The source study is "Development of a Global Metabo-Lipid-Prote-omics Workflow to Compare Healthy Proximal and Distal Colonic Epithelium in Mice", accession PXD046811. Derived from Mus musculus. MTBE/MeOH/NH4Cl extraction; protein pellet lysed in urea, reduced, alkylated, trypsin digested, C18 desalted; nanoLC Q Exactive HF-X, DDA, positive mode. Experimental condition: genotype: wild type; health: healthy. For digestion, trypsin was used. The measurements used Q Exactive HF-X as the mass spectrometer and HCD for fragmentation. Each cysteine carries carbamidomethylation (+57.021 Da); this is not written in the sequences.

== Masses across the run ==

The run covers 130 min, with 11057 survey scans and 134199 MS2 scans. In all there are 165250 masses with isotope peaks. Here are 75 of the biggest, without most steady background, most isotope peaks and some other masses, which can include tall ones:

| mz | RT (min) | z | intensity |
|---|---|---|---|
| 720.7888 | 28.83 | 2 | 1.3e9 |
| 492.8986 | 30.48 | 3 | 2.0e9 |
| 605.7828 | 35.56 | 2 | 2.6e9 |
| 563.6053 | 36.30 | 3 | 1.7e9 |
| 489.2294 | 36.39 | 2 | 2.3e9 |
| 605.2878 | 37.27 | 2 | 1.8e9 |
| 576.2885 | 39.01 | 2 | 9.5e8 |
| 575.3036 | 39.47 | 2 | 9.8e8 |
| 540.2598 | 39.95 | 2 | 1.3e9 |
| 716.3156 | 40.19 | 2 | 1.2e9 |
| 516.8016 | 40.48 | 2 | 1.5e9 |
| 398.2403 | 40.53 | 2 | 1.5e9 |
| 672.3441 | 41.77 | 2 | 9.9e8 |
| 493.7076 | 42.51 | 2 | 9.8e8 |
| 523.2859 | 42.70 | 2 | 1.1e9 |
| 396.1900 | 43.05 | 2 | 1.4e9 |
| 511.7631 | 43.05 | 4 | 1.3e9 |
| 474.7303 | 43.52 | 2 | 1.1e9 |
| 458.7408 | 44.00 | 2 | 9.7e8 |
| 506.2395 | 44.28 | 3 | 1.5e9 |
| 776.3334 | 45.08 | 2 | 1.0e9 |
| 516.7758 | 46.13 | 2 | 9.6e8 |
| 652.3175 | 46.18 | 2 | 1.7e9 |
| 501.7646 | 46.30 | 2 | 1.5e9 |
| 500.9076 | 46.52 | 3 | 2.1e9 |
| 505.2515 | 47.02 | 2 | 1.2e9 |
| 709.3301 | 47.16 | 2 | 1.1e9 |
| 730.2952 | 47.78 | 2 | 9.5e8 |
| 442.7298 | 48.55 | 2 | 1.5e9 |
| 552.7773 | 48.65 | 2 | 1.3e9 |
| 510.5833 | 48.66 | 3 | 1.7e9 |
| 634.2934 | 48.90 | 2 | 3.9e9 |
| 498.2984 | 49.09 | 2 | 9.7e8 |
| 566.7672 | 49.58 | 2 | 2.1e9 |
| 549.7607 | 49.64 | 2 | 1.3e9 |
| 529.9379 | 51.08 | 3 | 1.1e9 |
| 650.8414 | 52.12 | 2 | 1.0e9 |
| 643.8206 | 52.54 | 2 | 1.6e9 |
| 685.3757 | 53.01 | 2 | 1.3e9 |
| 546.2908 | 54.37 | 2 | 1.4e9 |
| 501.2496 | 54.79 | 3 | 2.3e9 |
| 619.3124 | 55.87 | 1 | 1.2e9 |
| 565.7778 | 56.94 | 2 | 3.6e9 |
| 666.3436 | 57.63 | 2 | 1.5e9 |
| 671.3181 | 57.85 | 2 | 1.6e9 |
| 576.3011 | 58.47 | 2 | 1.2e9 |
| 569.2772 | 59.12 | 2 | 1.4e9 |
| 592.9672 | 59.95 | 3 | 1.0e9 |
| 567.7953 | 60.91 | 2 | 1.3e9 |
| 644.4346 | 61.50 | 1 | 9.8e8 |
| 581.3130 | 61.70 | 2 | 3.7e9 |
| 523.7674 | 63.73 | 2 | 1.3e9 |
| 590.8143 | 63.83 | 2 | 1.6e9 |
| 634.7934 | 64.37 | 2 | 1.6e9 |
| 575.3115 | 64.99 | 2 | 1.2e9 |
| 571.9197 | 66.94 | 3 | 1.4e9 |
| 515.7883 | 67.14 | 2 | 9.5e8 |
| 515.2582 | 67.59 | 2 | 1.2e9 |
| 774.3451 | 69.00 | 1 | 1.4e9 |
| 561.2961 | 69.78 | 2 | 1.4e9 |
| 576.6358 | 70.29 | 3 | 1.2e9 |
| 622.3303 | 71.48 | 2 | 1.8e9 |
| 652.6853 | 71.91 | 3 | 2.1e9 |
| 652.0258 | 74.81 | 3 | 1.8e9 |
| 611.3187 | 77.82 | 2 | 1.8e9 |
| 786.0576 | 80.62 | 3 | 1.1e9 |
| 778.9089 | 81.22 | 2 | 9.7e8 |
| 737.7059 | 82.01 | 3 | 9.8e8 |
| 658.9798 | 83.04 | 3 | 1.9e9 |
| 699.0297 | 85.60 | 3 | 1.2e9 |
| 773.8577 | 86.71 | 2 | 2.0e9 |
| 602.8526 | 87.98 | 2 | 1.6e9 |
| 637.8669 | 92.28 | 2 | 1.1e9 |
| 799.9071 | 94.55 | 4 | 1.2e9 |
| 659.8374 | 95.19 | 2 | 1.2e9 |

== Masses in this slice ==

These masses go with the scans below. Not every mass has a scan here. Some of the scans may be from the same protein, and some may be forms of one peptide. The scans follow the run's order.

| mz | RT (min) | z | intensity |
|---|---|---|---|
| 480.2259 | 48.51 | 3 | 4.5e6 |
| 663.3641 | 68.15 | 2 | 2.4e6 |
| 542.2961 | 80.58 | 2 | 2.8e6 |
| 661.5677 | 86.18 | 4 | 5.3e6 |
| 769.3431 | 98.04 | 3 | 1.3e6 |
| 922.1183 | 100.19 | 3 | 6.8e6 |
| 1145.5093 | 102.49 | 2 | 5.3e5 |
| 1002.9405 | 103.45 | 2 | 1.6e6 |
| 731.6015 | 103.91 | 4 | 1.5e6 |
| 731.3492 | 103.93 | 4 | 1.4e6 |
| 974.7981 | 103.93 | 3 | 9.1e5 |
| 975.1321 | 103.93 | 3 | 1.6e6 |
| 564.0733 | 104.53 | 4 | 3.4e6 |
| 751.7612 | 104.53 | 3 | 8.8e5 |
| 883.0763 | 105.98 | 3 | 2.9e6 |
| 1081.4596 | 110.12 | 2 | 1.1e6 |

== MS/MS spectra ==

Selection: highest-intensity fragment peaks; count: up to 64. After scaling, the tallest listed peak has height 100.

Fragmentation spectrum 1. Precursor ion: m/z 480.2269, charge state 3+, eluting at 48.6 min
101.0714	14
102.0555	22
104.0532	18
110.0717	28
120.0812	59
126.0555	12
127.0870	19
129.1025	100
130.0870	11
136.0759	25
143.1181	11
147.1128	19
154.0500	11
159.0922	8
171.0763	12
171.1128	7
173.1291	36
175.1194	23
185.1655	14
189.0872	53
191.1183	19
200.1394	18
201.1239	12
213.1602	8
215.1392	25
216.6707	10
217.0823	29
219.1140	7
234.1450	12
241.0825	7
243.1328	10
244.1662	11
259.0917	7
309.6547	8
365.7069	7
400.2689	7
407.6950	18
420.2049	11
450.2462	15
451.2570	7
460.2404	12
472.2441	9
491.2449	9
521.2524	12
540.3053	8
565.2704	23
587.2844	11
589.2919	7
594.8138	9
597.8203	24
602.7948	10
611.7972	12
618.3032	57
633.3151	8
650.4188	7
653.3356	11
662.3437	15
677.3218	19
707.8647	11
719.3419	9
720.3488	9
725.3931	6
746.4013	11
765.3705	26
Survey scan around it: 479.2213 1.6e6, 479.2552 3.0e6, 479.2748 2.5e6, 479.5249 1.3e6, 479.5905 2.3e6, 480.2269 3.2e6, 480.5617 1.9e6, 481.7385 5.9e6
Proposed peptides: {"SEEEAKFPTMNR": "99%"}
Assigned peaks:
101.0714	14	?
102.0555	22	imm E
104.0532	18	imm M
110.0717	28	?
120.0812	59	imm F
126.0555	12	?
127.0870	19	?
129.1025	100	?
130.0870	11	?
136.0759	25	?
143.1181	11	?
147.1128	19	?
154.0500	11	?
159.0922	8	?
171.0763	12	?
171.1128	7	?
173.1291	36	?
175.1194	23	y1
185.1655	14	?
189.0872	53	a2
191.1183	19	?
200.1394	18	?
201.1239	12	?
213.1602	8	?
215.1392	25	?
216.6707	10	?
217.0823	29	b2
219.1140	7	?
234.1450	12	?
241.0825	7	?
243.1328	10	?
244.1662	11	?
259.0917	7	?
309.6547	8	y5++
365.7069	7	?
400.2689	7	?
407.6950	18	?
420.2049	11	y3
450.2462	15	?
451.2570	7	?
460.2404	12	?
472.2441	9	?
491.2449	9	?
521.2524	12	y4
540.3053	8	?
565.2704	23	?
587.2844	11	?
589.2919	7	?
594.8138	9	?
597.8203	24	?
602.7948	10	y10-H2O++
611.7972	12	y10++
618.3032	57	y5
633.3151	8	?
650.4188	7	?
653.3356	11	?
662.3437	15	?
677.3218	19	?
707.8647	11	?
719.3419	9	?
720.3488	9	?
725.3931	6	?
746.4013	11	?
765.3705	26	y6

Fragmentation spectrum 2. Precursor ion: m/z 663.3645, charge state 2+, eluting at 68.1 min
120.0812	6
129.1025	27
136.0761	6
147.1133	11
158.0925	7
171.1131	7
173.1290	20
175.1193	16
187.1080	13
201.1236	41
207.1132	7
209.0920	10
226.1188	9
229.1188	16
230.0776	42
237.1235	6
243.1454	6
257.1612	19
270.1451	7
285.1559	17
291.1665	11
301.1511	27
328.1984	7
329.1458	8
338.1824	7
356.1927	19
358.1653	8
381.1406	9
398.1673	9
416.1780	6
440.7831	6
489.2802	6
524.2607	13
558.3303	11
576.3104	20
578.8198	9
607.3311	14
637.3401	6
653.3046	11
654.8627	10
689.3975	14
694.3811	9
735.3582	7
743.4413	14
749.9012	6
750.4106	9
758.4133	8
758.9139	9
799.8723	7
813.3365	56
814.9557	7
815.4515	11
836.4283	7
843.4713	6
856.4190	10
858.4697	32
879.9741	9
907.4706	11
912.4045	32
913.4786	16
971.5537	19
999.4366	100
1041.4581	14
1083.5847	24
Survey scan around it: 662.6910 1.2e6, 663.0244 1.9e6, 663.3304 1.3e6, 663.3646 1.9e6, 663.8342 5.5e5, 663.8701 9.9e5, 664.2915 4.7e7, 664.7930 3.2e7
Proposed peptides: {"NKGIYLLYEGR": "90%"}
Assigned peaks:
120.0812	6	?
129.1025	27	?
136.0761	6	imm Y
147.1133	11	?
158.0925	7	y1-NH3
171.1131	7	?
173.1290	20	?
175.1193	16	y1
187.1080	13	?
201.1236	41	?
207.1132	7	?
209.0920	10	?
226.1188	9	b2-NH3
229.1188	16	?
230.0776	42	?
237.1235	6	?
243.1454	6	b2
257.1612	19	?
270.1451	7	?
285.1559	17	?
291.1665	11	?
301.1511	27	?
328.1984	7	?
329.1458	8	?
338.1824	7	?
356.1927	19	?
358.1653	8	?
381.1406	9	?
398.1673	9	?
416.1780	6	?
440.7831	6	?
489.2802	6	?
524.2607	13	?
558.3303	11	?
576.3104	20	b5
578.8198	9	?
607.3311	14	?
637.3401	6	?
653.3046	11	?
654.8627	10	?
689.3975	14	b6
694.3811	9	?
735.3582	7	?
743.4413	14	?
749.9012	6	?
750.4106	9	y6
758.4133	8	?
758.9139	9	?
799.8723	7	?
813.3365	56	?
814.9557	7	?
815.4515	11	?
836.4283	7	?
843.4713	6	?
856.4190	10	?
858.4697	32	?
879.9741	9	?
907.4706	11	?
912.4045	32	?
913.4786	16	y7
971.5537	19	?
999.4366	100	?
1041.4581	14	?
1083.5847	24	y9
Another precursor seems to contribute: GGDVSVCEWYR/2 at m/z 664.29, with 230.0776 (b3) | 329.1458 (b4) | 338.1824 (y2) | 416.1780 (b5) | 524.2607 (y3) | 653.3046 (y4) | 813.3365 (y5) | 912.4045 (y6) | 999.4366 (y7)

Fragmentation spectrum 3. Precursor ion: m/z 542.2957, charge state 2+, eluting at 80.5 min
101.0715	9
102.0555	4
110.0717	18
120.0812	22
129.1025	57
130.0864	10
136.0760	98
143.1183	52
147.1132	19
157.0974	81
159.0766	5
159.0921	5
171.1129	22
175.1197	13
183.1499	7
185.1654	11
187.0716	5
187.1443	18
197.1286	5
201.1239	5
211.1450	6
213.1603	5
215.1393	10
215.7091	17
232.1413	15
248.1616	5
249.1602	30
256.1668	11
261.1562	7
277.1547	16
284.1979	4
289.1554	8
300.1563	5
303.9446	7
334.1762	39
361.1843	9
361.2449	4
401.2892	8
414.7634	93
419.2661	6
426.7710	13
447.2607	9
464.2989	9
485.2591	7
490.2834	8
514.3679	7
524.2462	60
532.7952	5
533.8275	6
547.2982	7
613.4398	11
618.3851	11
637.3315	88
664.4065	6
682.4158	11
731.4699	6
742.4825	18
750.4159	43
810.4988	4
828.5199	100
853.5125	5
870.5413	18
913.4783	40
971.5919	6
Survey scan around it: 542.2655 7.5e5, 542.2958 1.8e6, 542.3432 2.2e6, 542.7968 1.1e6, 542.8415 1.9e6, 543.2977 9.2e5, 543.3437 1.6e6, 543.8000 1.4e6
Against scan 2, the neutral mass is about 242.14 Da lighter. Recurring here: that scan's y1, y6 and y7. Shifted by that mass: that scan's b5 to 334.1762 (b3 here), b6 to 447.2607 (b4 here).
Proposed peptides: {"GIYLLYEGR": "99%"}
Assigned peaks:
101.0715	9	?
102.0555	4	imm E
110.0717	18	?
120.0812	22	?
129.1025	57	?
130.0864	10	?
136.0760	98	imm Y
143.1183	52	a2
147.1132	19	?
157.0974	81	?
159.0766	5	?
159.0921	5	?
171.1129	22	b2
175.1197	13	y1
183.1499	7	?
185.1654	11	?
187.0716	5	?
187.1443	18	?
197.1286	5	?
201.1239	5	?
211.1450	6	?
213.1603	5	?
215.1393	10	?
215.7091	17	?
232.1413	15	y2
248.1616	5	?
249.1602	30	?
256.1668	11	?
261.1562	7	?
277.1547	16	?
284.1979	4	?
289.1554	8	?
300.1563	5	?
303.9446	7	?
334.1762	39	b3
361.1843	9	y3
361.2449	4	?
401.2892	8	?
414.7634	93	?
419.2661	6	a4
426.7710	13	?
447.2607	9	b4
464.2989	9	?
485.2591	7	?
490.2834	8	?
514.3679	7	?
524.2462	60	y4
532.7952	5	?
533.8275	6	?
547.2982	7	?
613.4398	11	?
618.3851	11	?
637.3315	88	y5
664.4065	6	?
682.4158	11	?
731.4699	6	?
742.4825	18	?
750.4159	43	y6
810.4988	4	?
828.5199	100	?
853.5125	5	?
870.5413	18	?
913.4783	40	y7
971.5919	6	?

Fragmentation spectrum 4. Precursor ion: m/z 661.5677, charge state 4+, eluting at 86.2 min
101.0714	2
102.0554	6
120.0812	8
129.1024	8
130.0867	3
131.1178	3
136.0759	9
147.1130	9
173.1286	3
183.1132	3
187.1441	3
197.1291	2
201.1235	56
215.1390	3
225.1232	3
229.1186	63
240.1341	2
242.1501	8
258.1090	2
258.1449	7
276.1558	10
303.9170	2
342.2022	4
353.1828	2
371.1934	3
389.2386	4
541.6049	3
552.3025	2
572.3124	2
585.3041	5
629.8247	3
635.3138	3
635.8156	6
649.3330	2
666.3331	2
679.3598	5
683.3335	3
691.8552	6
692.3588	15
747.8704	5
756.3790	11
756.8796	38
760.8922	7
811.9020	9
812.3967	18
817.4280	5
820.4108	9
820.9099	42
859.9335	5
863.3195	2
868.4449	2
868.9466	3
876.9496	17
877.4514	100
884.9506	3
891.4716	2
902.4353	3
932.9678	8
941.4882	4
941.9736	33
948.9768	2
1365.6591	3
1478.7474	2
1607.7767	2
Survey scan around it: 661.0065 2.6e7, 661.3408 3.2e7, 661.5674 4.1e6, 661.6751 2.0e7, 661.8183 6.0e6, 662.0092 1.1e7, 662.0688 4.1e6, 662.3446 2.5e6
Proposed peptides: {"LSSSDEEDFLYVDIKGPTHEFSK": "90%"}
Assigned peaks:
101.0714	2	?
102.0554	6	imm E
120.0812	8	imm F
129.1024	8	y1-H2O
130.0867	3	y1-NH3
131.1178	3	?
136.0759	9	imm Y
147.1130	9	y1
173.1286	3	a2
183.1132	3	b2-H2O
187.1441	3	?
197.1291	2	?
201.1235	56	b2
215.1390	3	?
225.1232	3	?
229.1186	63	?
240.1341	2	?
242.1501	8	?
258.1090	2	?
258.1449	7	?
276.1558	10	?
303.9170	2	?
342.2022	4	?
353.1828	2	?
371.1934	3	?
389.2386	4	?
541.6049	3	?
552.3025	2	?
572.3124	2	y10++
585.3041	5	?
629.8247	3	y11++
635.3138	3	?
635.8156	6	?
649.3330	2	?
666.3331	2	?
679.3598	5	y12++
683.3335	3	?
691.8552	6	?
692.3588	15	?
747.8704	5	?
756.3790	11	?
756.8796	38	?
760.8922	7	y13++
811.9020	9	?
812.3967	18	?
817.4280	5	y14++
820.4108	9	?
820.9099	42	?
859.9335	5	?
863.3195	2	b8
868.4449	2	?
868.9466	3	?
876.9496	17	?
877.4514	100	?
884.9506	3	?
891.4716	2	?
902.4353	3	y8
932.9678	8	?
941.4882	4	?
941.9736	33	?
948.9768	2	?
1365.6591	3	?
1478.7474	2	?
1607.7767	2	?

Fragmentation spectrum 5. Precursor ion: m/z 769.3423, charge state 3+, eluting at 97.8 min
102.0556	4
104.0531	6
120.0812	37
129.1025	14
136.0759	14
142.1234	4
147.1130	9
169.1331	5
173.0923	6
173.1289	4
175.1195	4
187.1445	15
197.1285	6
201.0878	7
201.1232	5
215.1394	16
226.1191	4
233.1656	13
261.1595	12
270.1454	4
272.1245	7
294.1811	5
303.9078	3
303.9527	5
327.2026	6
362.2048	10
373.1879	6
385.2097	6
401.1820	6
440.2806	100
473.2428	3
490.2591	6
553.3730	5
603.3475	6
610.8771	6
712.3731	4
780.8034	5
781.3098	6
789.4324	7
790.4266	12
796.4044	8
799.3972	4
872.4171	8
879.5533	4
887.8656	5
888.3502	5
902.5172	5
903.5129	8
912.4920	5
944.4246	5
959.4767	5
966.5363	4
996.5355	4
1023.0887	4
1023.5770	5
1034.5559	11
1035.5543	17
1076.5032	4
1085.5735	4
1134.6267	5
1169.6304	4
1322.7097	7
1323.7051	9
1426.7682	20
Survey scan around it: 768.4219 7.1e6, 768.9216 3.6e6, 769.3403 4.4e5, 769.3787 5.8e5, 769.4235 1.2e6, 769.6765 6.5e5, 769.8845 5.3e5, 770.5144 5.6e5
Proposed peptides: {"EAAFLTIVCM(ox)EEMDDMEKK": "40%", "EAAFLTIVCMEEM(ox)DDMEKK": "30%", "EAAFLTIVCMEEMDDM(ox)EKK": "20%"}
These differ only in where the modification sits.
Assigned peaks (first sequence):
102.0556	4	a1
104.0531	6	imm M
120.0812	37	imm F
129.1025	14	y1-H2O
136.0759	14	?
142.1234	4	?
147.1130	9	y1
169.1331	5	?
173.0923	6	a2
173.1289	4	?
175.1195	4	?
187.1445	15	?
197.1285	6	?
201.0878	7	b2
201.1232	5	?
215.1394	16	?
226.1191	4	?
233.1656	13	?
261.1595	12	?
270.1454	4	?
272.1245	7	b3
294.1811	5	?
303.9078	3	?
303.9527	5	?
327.2026	6	?
362.2048	10	?
373.1879	6	?
385.2097	6	?
401.1820	6	b4-H2O
440.2806	100	?
473.2428	3	?
490.2591	6	?
553.3730	5	?
603.3475	6	?
610.8771	6	?
712.3731	4	?
780.8034	5	y12++
781.3098	6	y12++ M+1
789.4324	7	?
790.4266	12	?
796.4044	8	?
799.3972	4	?
872.4171	8	?
879.5533	4	?
887.8656	5	y14++
888.3502	5	?
902.5172	5	?
903.5129	8	?
912.4920	5	?
944.4246	5	y15++
959.4767	5	?
966.5363	4	?
996.5355	4	?
1023.0887	4	?
1023.5770	5	?
1034.5559	11	?
1035.5543	17	?
1076.5032	4	?
1085.5735	4	?
1134.6267	5	?
1169.6304	4	?
1322.7097	7	?
1323.7051	9	?
1426.7682	20	?

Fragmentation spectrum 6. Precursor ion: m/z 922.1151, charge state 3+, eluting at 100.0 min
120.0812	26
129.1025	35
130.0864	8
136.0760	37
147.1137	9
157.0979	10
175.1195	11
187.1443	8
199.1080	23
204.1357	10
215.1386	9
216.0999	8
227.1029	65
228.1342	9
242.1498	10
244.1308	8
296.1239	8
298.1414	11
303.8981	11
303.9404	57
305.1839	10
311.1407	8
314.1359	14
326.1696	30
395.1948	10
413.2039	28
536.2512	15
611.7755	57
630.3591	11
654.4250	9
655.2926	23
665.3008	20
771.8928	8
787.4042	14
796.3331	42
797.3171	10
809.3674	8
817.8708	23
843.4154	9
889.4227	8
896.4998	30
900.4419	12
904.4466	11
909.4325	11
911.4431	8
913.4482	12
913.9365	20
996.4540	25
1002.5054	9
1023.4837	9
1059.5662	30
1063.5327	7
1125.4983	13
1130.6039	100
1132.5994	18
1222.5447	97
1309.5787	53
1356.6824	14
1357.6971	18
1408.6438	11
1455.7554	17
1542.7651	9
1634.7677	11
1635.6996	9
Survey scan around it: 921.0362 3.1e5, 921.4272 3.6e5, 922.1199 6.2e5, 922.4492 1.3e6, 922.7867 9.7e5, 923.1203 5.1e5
Proposed peptides: {"KLGPCLQVYAPEVSPESIMECATGK": "99%"}
Assigned peaks:
120.0812	26	?
129.1025	35	y1-H2O
130.0864	8	y1-NH3
136.0760	37	imm Y
147.1137	9	y1
157.0979	10	?
175.1195	11	?
187.1443	8	?
199.1080	23	internal-PE-CO
204.1357	10	y2
215.1386	9	?
216.0999	8	?
227.1029	65	internal-PE
228.1342	9	internal-QV
242.1498	10	internal-LQ
244.1308	8	?
296.1239	8	internal-SPE-H2O
298.1414	11	internal-APE
303.8981	11	?
303.9404	57	?
305.1839	10	y3
311.1407	8	?
314.1359	14	internal-SPE
326.1696	30	internal-PEV
395.1948	10	?
413.2039	28	internal-PEVS
536.2512	15	y5
611.7755	57	y11++
630.3591	11	?
654.4250	9	?
655.2926	23	y12++
665.3008	20	y6
771.8928	8	b14++
787.4042	14	?
796.3331	42	y7
797.3171	10	?
809.3674	8	y15-NH3++
817.8708	23	y15++
843.4154	9	?
889.4227	8	?
896.4998	30	b8
900.4419	12	?
904.4466	11	?
909.4325	11	y8
911.4431	8	?
913.4482	12	?
913.9365	20	?
996.4540	25	y9
1002.5054	9	?
1023.4837	9	?
1059.5662	30	b9
1063.5327	7	?
1125.4983	13	y10
1130.6039	100	b10
1132.5994	18	?
1222.5447	97	y11
1309.5787	53	y12
1356.6824	14	b12
1357.6971	18	b12 M+1
1408.6438	11	y13
1455.7554	17	b13
1542.7651	9	?
1634.7677	11	y15
1635.6996	9	?

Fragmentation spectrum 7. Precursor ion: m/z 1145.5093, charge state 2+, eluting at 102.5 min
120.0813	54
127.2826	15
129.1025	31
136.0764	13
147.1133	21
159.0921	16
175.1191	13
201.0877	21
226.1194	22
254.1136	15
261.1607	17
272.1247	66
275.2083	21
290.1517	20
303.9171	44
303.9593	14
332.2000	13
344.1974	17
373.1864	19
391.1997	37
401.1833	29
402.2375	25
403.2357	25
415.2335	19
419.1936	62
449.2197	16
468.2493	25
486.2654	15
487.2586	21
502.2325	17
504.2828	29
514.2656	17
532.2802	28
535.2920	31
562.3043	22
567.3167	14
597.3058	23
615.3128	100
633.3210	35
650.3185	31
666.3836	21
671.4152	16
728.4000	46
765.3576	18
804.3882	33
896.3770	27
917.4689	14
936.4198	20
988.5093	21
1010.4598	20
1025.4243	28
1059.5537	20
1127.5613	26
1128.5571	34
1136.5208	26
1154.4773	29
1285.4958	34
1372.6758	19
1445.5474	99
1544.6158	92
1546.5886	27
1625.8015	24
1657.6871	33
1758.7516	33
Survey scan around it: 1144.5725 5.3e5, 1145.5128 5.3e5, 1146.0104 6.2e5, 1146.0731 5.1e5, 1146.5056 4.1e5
Proposed peptides: {"EAAFLTIVCMEEMDDMEKK": "99%"}
Assigned peaks:
120.0813	54	imm F
127.2826	15	?
129.1025	31	y1-H2O
136.0764	13	?
147.1133	21	y1
159.0921	16	?
175.1191	13	?
201.0877	21	b2
226.1194	22	?
254.1136	15	b3-H2O
261.1607	17	internal-FL
272.1247	66	b3
275.2083	21	y2
290.1517	20	internal-AAF
303.9171	44	?
303.9593	14	?
332.2000	13	internal-AFL
344.1974	17	?
373.1864	19	?
391.1997	37	a4
401.1833	29	b4-H2O
402.2375	25	?
403.2357	25	internal-AAFL
415.2335	19	?
419.1936	62	b4
449.2197	16	?
468.2493	25	?
486.2654	15	?
487.2586	21	?
502.2325	17	?
504.2828	29	a5
514.2656	17	b5-H2O
532.2802	28	b5
535.2920	31	y4
562.3043	22	?
567.3167	14	?
597.3058	23	?
615.3128	100	b6-H2O
633.3210	35	b6
650.3185	31	y5
666.3836	21	?
671.4152	16	?
728.4000	46	b7-H2O
765.3576	18	?
804.3882	33	?
896.3770	27	?
917.4689	14	?
936.4198	20	y15++
988.5093	21	?
1010.4598	20	?
1025.4243	28	y8
1059.5537	20	?
1127.5613	26	?
1128.5571	34	?
1136.5208	26	?
1154.4773	29	y9
1285.4958	34	?
1372.6758	19	?
1445.5474	99	y11
1544.6158	92	y12
1546.5886	27	?
1625.8015	24	?
1657.6871	33	y13
1758.7516	33	y14

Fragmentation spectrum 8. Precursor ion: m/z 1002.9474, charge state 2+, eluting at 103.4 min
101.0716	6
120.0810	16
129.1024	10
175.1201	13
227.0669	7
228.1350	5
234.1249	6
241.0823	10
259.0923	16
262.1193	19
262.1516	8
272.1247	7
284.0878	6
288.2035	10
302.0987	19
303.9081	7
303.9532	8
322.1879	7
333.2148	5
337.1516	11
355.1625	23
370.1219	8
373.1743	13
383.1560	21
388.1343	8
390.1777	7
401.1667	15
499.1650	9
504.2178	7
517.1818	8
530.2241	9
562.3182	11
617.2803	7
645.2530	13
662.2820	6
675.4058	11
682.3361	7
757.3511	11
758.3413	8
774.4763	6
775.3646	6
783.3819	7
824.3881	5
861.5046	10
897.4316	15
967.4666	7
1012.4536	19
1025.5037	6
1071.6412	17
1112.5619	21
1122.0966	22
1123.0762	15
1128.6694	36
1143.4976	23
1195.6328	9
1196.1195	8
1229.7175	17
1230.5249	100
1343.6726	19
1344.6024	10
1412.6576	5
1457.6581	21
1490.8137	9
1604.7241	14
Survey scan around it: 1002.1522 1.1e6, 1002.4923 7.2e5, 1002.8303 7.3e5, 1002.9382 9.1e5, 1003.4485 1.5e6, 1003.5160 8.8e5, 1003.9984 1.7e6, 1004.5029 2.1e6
Proposed peptides: {"EDGVFNISMDNTCSLFR": "99%"}
Assigned peaks:
101.0716	6	?
120.0810	16	imm F
129.1024	10	?
175.1201	13	y1
227.0669	7	b2-H2O
228.1350	5	internal-NI
234.1249	6	internal-FN-CO
241.0823	10	?
259.0923	16	?
262.1193	19	internal-FN
262.1516	8	?
272.1247	7	internal-DGV
284.0878	6	b3-H2O
288.2035	10	?
302.0987	19	b3
303.9081	7	?
303.9532	8	?
322.1879	7	y2
333.2148	5	?
337.1516	11	?
355.1625	23	?
370.1219	8	?
373.1743	13	a4
383.1560	21	b4-H2O
388.1343	8	?
390.1777	7	?
401.1667	15	b4
499.1650	9	?
504.2178	7	?
517.1818	8	?
530.2241	9	b5-H2O
562.3182	11	?
617.2803	7	?
645.2530	13	b6-NH3
662.2820	6	b6
675.4058	11	?
682.3361	7	y5
757.3511	11	b7-H2O
758.3413	8	b7-NH3
774.4763	6	?
775.3646	6	b7
783.3819	7	y6
824.3881	5	?
861.5046	10	?
897.4316	15	y7
967.4666	7	?
1012.4536	19	y8
1025.5037	6	?
1071.6412	17	?
1112.5619	21	?
1122.0966	22	?
1123.0762	15	?
1128.6694	36	?
1143.4976	23	y9
1195.6328	9	?
1196.1195	8	?
1229.7175	17	?
1230.5249	100	y10
1343.6726	19	?
1344.6024	10	?
1412.6576	5	?
1457.6581	21	y12
1490.8137	9	?
1604.7241	14	y13

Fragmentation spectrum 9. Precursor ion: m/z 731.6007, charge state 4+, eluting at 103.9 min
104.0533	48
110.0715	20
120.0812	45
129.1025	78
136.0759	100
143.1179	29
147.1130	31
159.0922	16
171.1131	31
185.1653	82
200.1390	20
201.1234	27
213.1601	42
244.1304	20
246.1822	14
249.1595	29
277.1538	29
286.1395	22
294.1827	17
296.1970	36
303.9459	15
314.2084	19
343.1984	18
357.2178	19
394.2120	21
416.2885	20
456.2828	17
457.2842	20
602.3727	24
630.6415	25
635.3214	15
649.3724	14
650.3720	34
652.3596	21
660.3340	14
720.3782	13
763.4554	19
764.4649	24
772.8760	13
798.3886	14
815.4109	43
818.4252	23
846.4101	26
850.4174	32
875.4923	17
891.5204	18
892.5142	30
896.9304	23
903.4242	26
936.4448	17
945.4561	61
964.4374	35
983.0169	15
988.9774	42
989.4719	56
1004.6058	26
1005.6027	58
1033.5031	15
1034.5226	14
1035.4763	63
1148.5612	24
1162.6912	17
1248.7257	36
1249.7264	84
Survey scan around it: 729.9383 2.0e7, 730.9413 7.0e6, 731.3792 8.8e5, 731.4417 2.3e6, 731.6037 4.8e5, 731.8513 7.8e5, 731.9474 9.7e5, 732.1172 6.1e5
Proposed peptides: {"FKVYNYMSPTFCDHCGSLLWGLVK isolated at M+1": "90%"}
Assigned peaks:
104.0533	48	imm M
110.0715	20	imm H
120.0812	45	imm F
129.1025	78	y1-H2O
136.0759	100	imm Y
143.1179	29	?
147.1130	31	y1
159.0922	16	imm W
171.1131	31	?
185.1653	82	?
200.1390	20	?
201.1234	27	?
213.1601	42	?
244.1304	20	?
246.1822	14	y2
249.1595	29	?
277.1538	29	?
286.1395	22	internal-SPT
294.1827	17	?
296.1970	36	internal-SLL-H2O
303.9459	15	?
314.2084	19	internal-SLL
343.1984	18	?
357.2178	19	?
394.2120	21	?
416.2885	20	y4
456.2828	17	?
457.2842	20	?
602.3727	24	y5
630.6415	25	y16+++
635.3214	15	b5-NH3
649.3724	14	?
650.3720	34	?
652.3596	21	?
660.3340	14	?
720.3782	13	?
763.4554	19	?
764.4649	24	?
772.8760	13	y13++
798.3886	14	b6-NH3
815.4109	43	b6
818.4252	23	?
846.4101	26	y14++
850.4174	32	?
875.4923	17	?
891.5204	18	?
892.5142	30	?
896.9304	23	y15++
903.4242	26	?
936.4448	17	y16-H2O++
945.4561	61	y16++
964.4374	35	?
983.0169	15	?
988.9774	42	y17++
989.4719	56	y17++ M+1
1004.6058	26	?
1005.6027	58	?
1033.5031	15	?
1034.5226	14	?
1035.4763	63	?
1148.5612	24	?
1162.6912	17	?
1248.7257	36	?
1249.7264	84	?

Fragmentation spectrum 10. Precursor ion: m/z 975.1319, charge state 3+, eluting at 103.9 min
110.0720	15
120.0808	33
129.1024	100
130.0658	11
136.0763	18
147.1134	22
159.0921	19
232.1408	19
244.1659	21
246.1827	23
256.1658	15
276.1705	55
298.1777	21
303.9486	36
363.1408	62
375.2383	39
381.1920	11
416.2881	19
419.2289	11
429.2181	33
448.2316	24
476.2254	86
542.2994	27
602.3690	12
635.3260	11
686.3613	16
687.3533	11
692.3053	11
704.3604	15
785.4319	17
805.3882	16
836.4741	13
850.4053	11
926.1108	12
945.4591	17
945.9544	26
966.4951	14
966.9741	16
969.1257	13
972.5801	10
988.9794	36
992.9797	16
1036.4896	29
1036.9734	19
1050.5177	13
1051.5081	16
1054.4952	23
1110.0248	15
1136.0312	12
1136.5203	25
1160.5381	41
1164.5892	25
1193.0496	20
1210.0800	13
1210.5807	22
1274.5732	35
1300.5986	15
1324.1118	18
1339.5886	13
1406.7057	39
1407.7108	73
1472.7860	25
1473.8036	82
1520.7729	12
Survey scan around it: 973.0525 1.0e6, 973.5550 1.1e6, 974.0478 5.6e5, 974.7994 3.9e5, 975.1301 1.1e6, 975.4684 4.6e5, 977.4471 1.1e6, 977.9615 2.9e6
Proposed peptides: {"FKVYNYMSPTFCDHCGSLLWGLVK isolated at M+1": "99%"}
Assigned peaks:
110.0720	15	imm H
120.0808	33	imm F
129.1024	100	y1-H2O
130.0658	11	?
136.0763	18	imm Y
147.1134	22	y1
159.0921	19	imm W
232.1408	19	?
244.1659	21	?
246.1827	23	y2
256.1658	15	?
276.1705	55	b2
298.1777	21	?
303.9486	36	?
363.1408	62	?
375.2383	39	b3
381.1920	11	?
416.2881	19	y4
419.2289	11	?
429.2181	33	?
448.2316	24	?
476.2254	86	?
542.2994	27	?
602.3690	12	y5
635.3260	11	b5-NH3
686.3613	16	?
687.3533	11	?
692.3053	11	?
704.3604	15	?
785.4319	17	?
805.3882	16	?
836.4741	13	?
850.4053	11	?
926.1108	12	?
945.4591	17	y16++
945.9544	26	y16++ M+1
966.4951	14	?
966.9741	16	?
969.1257	13	precursor-NH3+++
972.5801	10	y9
988.9794	36	y17++
992.9797	16	?
1036.4896	29	?
1036.9734	19	?
1050.5177	13	?
1051.5081	16	?
1054.4952	23	y18++
1110.0248	15	?
1136.0312	12	y19++
1136.5203	25	?
1160.5381	41	?
1164.5892	25	?
1193.0496	20	y20++
1210.0800	13	?
1210.5807	22	?
1274.5732	35	y21++
1300.5986	15	?
1324.1118	18	y22++
1339.5886	13	?
1406.7057	39	?
1407.7108	73	?
1472.7860	25	?
1473.8036	82	?
1520.7729	12	?

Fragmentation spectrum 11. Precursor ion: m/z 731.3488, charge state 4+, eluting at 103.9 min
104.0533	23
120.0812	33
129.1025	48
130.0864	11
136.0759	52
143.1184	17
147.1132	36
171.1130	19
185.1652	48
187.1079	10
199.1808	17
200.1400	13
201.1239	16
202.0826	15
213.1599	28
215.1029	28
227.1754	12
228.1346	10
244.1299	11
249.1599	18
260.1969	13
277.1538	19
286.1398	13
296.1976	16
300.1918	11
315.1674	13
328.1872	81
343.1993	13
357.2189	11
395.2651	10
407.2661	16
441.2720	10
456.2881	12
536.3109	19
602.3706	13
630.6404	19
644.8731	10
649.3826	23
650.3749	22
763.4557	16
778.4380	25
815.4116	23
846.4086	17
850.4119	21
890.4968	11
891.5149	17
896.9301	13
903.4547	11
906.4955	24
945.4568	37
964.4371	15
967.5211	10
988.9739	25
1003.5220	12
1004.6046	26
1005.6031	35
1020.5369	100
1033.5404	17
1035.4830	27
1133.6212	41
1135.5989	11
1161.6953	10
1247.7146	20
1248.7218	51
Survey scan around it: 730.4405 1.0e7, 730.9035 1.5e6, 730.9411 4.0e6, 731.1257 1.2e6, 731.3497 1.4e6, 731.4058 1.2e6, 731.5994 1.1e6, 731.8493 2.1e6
Proposed peptides: {"FKVYNYMSPTFCDHCGSLLWGLVK": "90%"}
Assigned peaks:
104.0533	23	imm M
120.0812	33	imm F
129.1025	48	y1-H2O
130.0864	11	y1-NH3
136.0759	52	imm Y
143.1184	17	?
147.1132	36	y1
171.1130	19	?
185.1652	48	?
187.1079	10	?
199.1808	17	?
200.1400	13	?
201.1239	16	?
202.0826	15	?
213.1599	28	?
215.1029	28	?
227.1754	12	?
228.1346	10	?
244.1299	11	?
249.1599	18	?
260.1969	13	?
277.1538	19	?
286.1398	13	internal-SPT
296.1976	16	?
300.1918	11	?
315.1674	13	?
328.1872	81	?
343.1993	13	?
357.2189	11	?
395.2651	10	?
407.2661	16	?
441.2720	10	?
456.2881	12	?
536.3109	19	?
602.3706	13	y5
630.6404	19	y16+++
644.8731	10	?
649.3826	23	?
650.3749	22	?
763.4557	16	?
778.4380	25	?
815.4116	23	b6
846.4086	17	y14++
850.4119	21	?
890.4968	11	?
891.5149	17	?
896.9301	13	y15++
903.4547	11	?
906.4955	24	?
945.4568	37	y16++
964.4371	15	?
967.5211	10	?
988.9739	25	y17++
1003.5220	12	?
1004.6046	26	?
1005.6031	35	?
1020.5369	100	?
1033.5404	17	?
1035.4830	27	?
1133.6212	41	?
1135.5989	11	?
1161.6953	10	?
1247.7146	20	?
1248.7218	51	?

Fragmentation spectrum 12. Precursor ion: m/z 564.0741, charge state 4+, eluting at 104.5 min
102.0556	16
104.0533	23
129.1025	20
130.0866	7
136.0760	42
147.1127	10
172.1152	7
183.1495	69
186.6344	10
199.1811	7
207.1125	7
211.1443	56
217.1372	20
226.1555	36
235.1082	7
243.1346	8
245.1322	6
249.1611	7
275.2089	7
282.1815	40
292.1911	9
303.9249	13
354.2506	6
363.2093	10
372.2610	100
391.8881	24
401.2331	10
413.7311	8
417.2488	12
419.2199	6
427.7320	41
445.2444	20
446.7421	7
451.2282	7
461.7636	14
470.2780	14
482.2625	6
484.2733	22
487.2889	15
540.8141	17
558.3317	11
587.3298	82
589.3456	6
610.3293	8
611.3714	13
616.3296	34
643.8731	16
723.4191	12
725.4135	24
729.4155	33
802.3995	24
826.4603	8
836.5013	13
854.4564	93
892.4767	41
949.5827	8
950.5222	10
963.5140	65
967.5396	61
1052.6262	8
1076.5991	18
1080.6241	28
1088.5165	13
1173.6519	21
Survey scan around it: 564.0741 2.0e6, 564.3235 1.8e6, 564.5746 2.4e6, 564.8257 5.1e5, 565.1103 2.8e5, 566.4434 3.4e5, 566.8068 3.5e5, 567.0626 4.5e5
Proposed peptides: {"MLRPLNELLPLAYIEDPKK": "99%"}
Assigned peaks:
102.0556	16	imm E
104.0533	23	imm M
129.1025	20	y1-H2O
130.0866	7	y1-NH3
136.0760	42	imm Y
147.1127	10	y1
172.1152	7	?
183.1495	69	internal-PL-CO
186.6344	10	y3++
199.1811	7	?
207.1125	7	internal-AY-CO
211.1443	56	internal-PL
217.1372	20	a2
226.1555	36	internal-PK
235.1082	7	internal-AY
243.1346	8	internal-EL
245.1322	6	b2
249.1611	7	?
275.2089	7	y2
282.1815	40	internal-PLA
292.1911	9	?
303.9249	13	?
354.2506	6	y3-H2O
363.2093	10	b6++
372.2610	100	y3
391.8881	24	y10+++
401.2331	10	b3
413.7311	8	?
417.2488	12	?
419.2199	6	b7-NH3++
427.7320	41	b7++
445.2444	20	internal-PLAY
446.7421	7	y7++
451.2282	7	?
461.7636	14	?
470.2780	14	?
482.2625	6	y8++
484.2733	22	b8++
487.2889	15	y4
540.8141	17	b9++
558.3317	11	internal-PLAYI
587.3298	82	y10++
589.3456	6	b10++
610.3293	8	?
611.3714	13	b5
616.3296	34	y5
643.8731	16	y11++
723.4191	12	?
725.4135	24	b6
729.4155	33	y6
802.3995	24	?
826.4603	8	a7
836.5013	13	?
854.4564	93	b7
892.4767	41	y7
949.5827	8	?
950.5222	10	b8-NH3
963.5140	65	y8
967.5396	61	b8
1052.6262	8	a9
1076.5991	18	y9
1080.6241	28	b9
1088.5165	13	?
1173.6519	21	y10

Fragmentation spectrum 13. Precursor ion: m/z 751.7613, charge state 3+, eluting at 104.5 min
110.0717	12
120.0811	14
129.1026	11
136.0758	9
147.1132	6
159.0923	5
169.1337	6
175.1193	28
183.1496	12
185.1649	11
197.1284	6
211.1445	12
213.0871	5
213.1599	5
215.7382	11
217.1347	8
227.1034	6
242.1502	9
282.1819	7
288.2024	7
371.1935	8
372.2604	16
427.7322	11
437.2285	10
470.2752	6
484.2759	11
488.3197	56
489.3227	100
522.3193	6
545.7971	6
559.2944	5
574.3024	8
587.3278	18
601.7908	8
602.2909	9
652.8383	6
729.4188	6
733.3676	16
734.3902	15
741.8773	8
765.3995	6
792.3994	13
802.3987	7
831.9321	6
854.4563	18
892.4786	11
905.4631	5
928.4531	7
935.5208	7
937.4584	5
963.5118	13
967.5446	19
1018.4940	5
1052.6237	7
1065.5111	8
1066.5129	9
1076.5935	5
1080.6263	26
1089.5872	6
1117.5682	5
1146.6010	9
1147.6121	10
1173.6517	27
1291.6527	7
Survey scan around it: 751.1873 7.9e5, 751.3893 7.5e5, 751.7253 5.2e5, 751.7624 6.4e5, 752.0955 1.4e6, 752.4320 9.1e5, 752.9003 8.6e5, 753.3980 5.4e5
Same neutral mass as scan 12, in a different charge state and at about the same time. Shared peaks include that scan's y1, y3, y6, y7, y8, y9, y10 and y10++.
Proposed peptides: {"MLRPLNELLPLAYIEDPKK": "99%"}
Assigned peaks:
110.0717	12	?
120.0811	14	?
129.1026	11	y1-H2O
136.0758	9	imm Y
147.1132	6	y1
159.0923	5	?
169.1337	6	?
175.1193	28	?
183.1496	12	?
185.1649	11	?
197.1284	6	?
211.1445	12	?
213.0871	5	?
213.1599	5	?
215.7382	11	?
217.1347	8	a2
227.1034	6	?
242.1502	9	?
282.1819	7	internal-PLA
288.2024	7	?
371.1935	8	?
372.2604	16	y3
427.7322	11	b7++
437.2285	10	?
470.2752	6	?
484.2759	11	b8++
488.3197	56	?
489.3227	100	?
522.3193	6	?
545.7971	6	?
559.2944	5	?
574.3024	8	?
587.3278	18	y10++
601.7908	8	?
602.2909	9	?
652.8383	6	?
729.4188	6	y6
733.3676	16	?
734.3902	15	?
741.8773	8	?
765.3995	6	?
792.3994	13	?
802.3987	7	?
831.9321	6	?
854.4563	18	b7
892.4786	11	y7
905.4631	5	?
928.4531	7	?
935.5208	7	?
937.4584	5	?
963.5118	13	y8
967.5446	19	b8
1018.4940	5	?
1052.6237	7	y18-H2O++
1065.5111	8	?
1066.5129	9	?
1076.5935	5	y9
1080.6263	26	b9
1089.5872	6	?
1117.5682	5	?
1146.6010	9	?
1147.6121	10	?
1173.6517	27	y10
1291.6527	7	?

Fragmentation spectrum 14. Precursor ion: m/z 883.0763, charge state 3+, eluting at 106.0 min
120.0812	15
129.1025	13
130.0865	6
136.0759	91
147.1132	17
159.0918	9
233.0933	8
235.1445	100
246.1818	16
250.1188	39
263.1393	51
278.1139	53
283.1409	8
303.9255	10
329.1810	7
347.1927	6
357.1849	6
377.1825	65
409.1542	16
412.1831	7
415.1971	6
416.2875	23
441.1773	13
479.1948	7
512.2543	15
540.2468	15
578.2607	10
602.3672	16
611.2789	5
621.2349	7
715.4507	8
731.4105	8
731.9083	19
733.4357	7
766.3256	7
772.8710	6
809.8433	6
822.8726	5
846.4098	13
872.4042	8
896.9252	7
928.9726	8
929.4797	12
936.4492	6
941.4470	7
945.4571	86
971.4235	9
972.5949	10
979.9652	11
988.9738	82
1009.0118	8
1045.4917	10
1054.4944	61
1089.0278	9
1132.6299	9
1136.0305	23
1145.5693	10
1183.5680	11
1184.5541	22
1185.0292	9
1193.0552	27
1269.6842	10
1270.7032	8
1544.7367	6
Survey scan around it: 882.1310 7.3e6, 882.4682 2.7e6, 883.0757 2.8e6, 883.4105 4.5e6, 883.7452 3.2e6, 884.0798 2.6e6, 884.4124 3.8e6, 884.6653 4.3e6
Relative to scan 11, this peptide measures about 275.16 Da lighter. Recurring here: scan 11's y1, y5, y14++, y15++, y16++ and y17++. Shifted by that mass: that scan's b6 to 540.2468 (b4 here).
Proposed peptides: {"VYNYMSPTFCDHCGSLLWGLVK": "99%"}
Assigned peaks:
120.0812	15	imm F
129.1025	13	y1-H2O
130.0865	6	y1-NH3
136.0759	91	imm Y
147.1132	17	y1
159.0918	9	imm W
233.0933	8	?
235.1445	100	a2
246.1818	16	y2
250.1188	39	internal-YN-CO
263.1393	51	b2
278.1139	53	internal-YN
283.1409	8	?
303.9255	10	?
329.1810	7	?
347.1927	6	?
357.1849	6	?
377.1825	65	b3
409.1542	16	internal-NYM
412.1831	7	?
415.1971	6	?
416.2875	23	y4
441.1773	13	internal-YNY
479.1948	7	internal-YMSP
512.2543	15	a4
540.2468	15	b4
578.2607	10	?
602.3672	16	y5
611.2789	5	?
621.2349	7	internal-PTFCD
715.4507	8	y6
731.4105	8	?
731.9083	19	?
733.4357	7	?
766.3256	7	?
772.8710	6	y13++
809.8433	6	?
822.8726	5	?
846.4098	13	y14++
872.4042	8	?
896.9252	7	y15++
928.9726	8	?
929.4797	12	?
936.4492	6	y16-H2O++
941.4470	7	?
945.4571	86	y16++
971.4235	9	?
972.5949	10	y9
979.9652	11	y17-H2O++
988.9738	82	y17++
1009.0118	8	?
1045.4917	10	y18-H2O++
1054.4944	61	y18++
1089.0278	9	?
1132.6299	9	y10
1136.0305	23	y19++
1145.5693	10	?
1183.5680	11	?
1184.5541	22	?
1185.0292	9	?
1193.0552	27	y20++
1269.6842	10	y11
1270.7032	8	?
1544.7367	6	y13

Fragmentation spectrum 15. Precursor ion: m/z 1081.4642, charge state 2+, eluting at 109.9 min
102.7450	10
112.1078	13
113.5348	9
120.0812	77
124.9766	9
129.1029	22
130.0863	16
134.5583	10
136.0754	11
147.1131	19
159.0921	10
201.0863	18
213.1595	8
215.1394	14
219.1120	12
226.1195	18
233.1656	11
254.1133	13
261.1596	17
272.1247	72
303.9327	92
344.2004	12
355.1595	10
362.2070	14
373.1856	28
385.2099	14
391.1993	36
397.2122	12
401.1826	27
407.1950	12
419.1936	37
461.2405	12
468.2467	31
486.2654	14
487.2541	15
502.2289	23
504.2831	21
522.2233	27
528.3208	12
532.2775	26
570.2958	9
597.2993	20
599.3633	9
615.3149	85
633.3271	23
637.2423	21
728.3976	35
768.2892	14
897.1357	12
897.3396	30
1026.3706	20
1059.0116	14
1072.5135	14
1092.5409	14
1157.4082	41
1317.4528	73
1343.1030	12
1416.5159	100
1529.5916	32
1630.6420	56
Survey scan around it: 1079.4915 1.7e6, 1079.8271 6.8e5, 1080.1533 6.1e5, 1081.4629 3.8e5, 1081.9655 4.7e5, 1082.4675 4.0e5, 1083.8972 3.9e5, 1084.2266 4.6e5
Against scan 7, the neutral mass is about 128.09 Da lighter. Shared peaks include that scan's b2, b3, b4, b5, b6 and y1. Moved by the same mass: scan 7's y4 to 407.1950 (y3 here), y5 to 522.2233 (y4 here), y8 to 897.3396 (y7 here), y9 to 1026.3706 (y8 here), y11 to 1317.4528 (y10 here).
Proposed peptides: {"EAAFLTIVCMEEMDDMEK": "99%"}
Assigned peaks:
102.7450	10	?
112.1078	13	?
113.5348	9	?
120.0812	77	imm F
124.9766	9	?
129.1029	22	y1-H2O
130.0863	16	y1-NH3
134.5583	10	?
136.0754	11	?
147.1131	19	y1
159.0921	10	?
201.0863	18	b2
213.1595	8	internal-IV
215.1394	14	internal-LT
219.1120	12	internal-AF
226.1195	18	?
233.1656	11	internal-FL-CO
254.1133	13	b3-H2O
261.1596	17	internal-FL
272.1247	72	b3
303.9327	92	?
344.2004	12	?
355.1595	10	?
362.2070	14	internal-FLT
373.1856	28	?
385.2099	14	?
391.1993	36	a4
397.2122	12	?
401.1826	27	b4-H2O
407.1950	12	y3
419.1936	37	b4
461.2405	12	?
468.2467	31	?
486.2654	14	?
487.2541	15	?
502.2289	23	?
504.2831	21	a5
522.2233	27	y4
528.3208	12	?
532.2775	26	b5
570.2958	9	?
597.2993	20	?
599.3633	9	?
615.3149	85	b6-H2O
633.3271	23	b6
637.2423	21	y5
728.3976	35	b7-H2O
768.2892	14	y6
897.1357	12	?
897.3396	30	y7
1026.3706	20	y8
1059.0116	14	?
1072.5135	14	?
1092.5409	14	?
1157.4082	41	y9
1317.4528	73	y10
1343.1030	12	?
1416.5159	100	y11
1529.5916	32	y12
1630.6420	56	y13

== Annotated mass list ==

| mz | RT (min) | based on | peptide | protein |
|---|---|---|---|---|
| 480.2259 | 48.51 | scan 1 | SEEEAKFPTMNR | Prkcd |
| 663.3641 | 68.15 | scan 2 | NKGIYLLYEGR | Taco1 |
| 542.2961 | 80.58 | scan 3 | GIYLLYEGR | Taco1 |
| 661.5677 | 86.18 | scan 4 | LSSSDEEDFLYVDIKGPTHEFSK | Mug1 |
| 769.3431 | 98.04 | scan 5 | EAAFLTIVCM(ox)EEMDDMEKK (site uncertain) | Ifi30 |
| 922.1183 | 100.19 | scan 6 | KLGPCLQVYAPEVSPESIMECATGK | Ifi30 |
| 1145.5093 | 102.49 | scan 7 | EAAFLTIVCMEEMDDMEKK | Ifi30 |
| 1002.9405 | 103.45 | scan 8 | EDGVFNISMDNTCSLFR | Gmps |
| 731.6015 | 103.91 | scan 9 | FKVYNYMSPTFCDHCGSLLWGLVK isolated at M+1 | Prkcd |
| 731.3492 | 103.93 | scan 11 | FKVYNYMSPTFCDHCGSLLWGLVK | Prkcd |
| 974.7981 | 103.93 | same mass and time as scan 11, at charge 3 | FKVYNYMSPTFCDHCGSLLWGLVK | Prkcd |
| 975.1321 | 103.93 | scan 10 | FKVYNYMSPTFCDHCGSLLWGLVK isolated at M+1 | Prkcd |
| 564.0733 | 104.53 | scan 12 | MLRPLNELLPLAYIEDPKK | Mug1 |
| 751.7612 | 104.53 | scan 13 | MLRPLNELLPLAYIEDPKK | Mug1 |
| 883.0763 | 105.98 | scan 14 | VYNYMSPTFCDHCGSLLWGLVK | Prkcd |
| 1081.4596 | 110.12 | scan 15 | EAAFLTIVCMEEMDDMEK | Ifi30 |

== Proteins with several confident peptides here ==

- Scans 1, 9, 10, 11 and 14: 3 peptides of Protein kinase C delta type (Prkcd, P28867). These scans cover residues 133-144 and 233-256 of its 674 residues.
- Scans 2 and 3: 2 peptides of Translational activator of cytochrome c oxidase 1 (Taco1, Q8K0Z7). These scans cover residues 128-138 of its 294 residues.
- Scans 4, 12 and 13: 2 peptides of Murinoglobulin-1 (Mug1, P28665). These scans cover residues 94-116 and 154-172 of its 1476 residues.
- Scans 5, 6, 7 and 15: 3 peptides of Gamma-interferon-inducible lysosomal thiol reductase (Ifi30, Q9ESY9). These scans cover residues 137-179 of its 248 residues.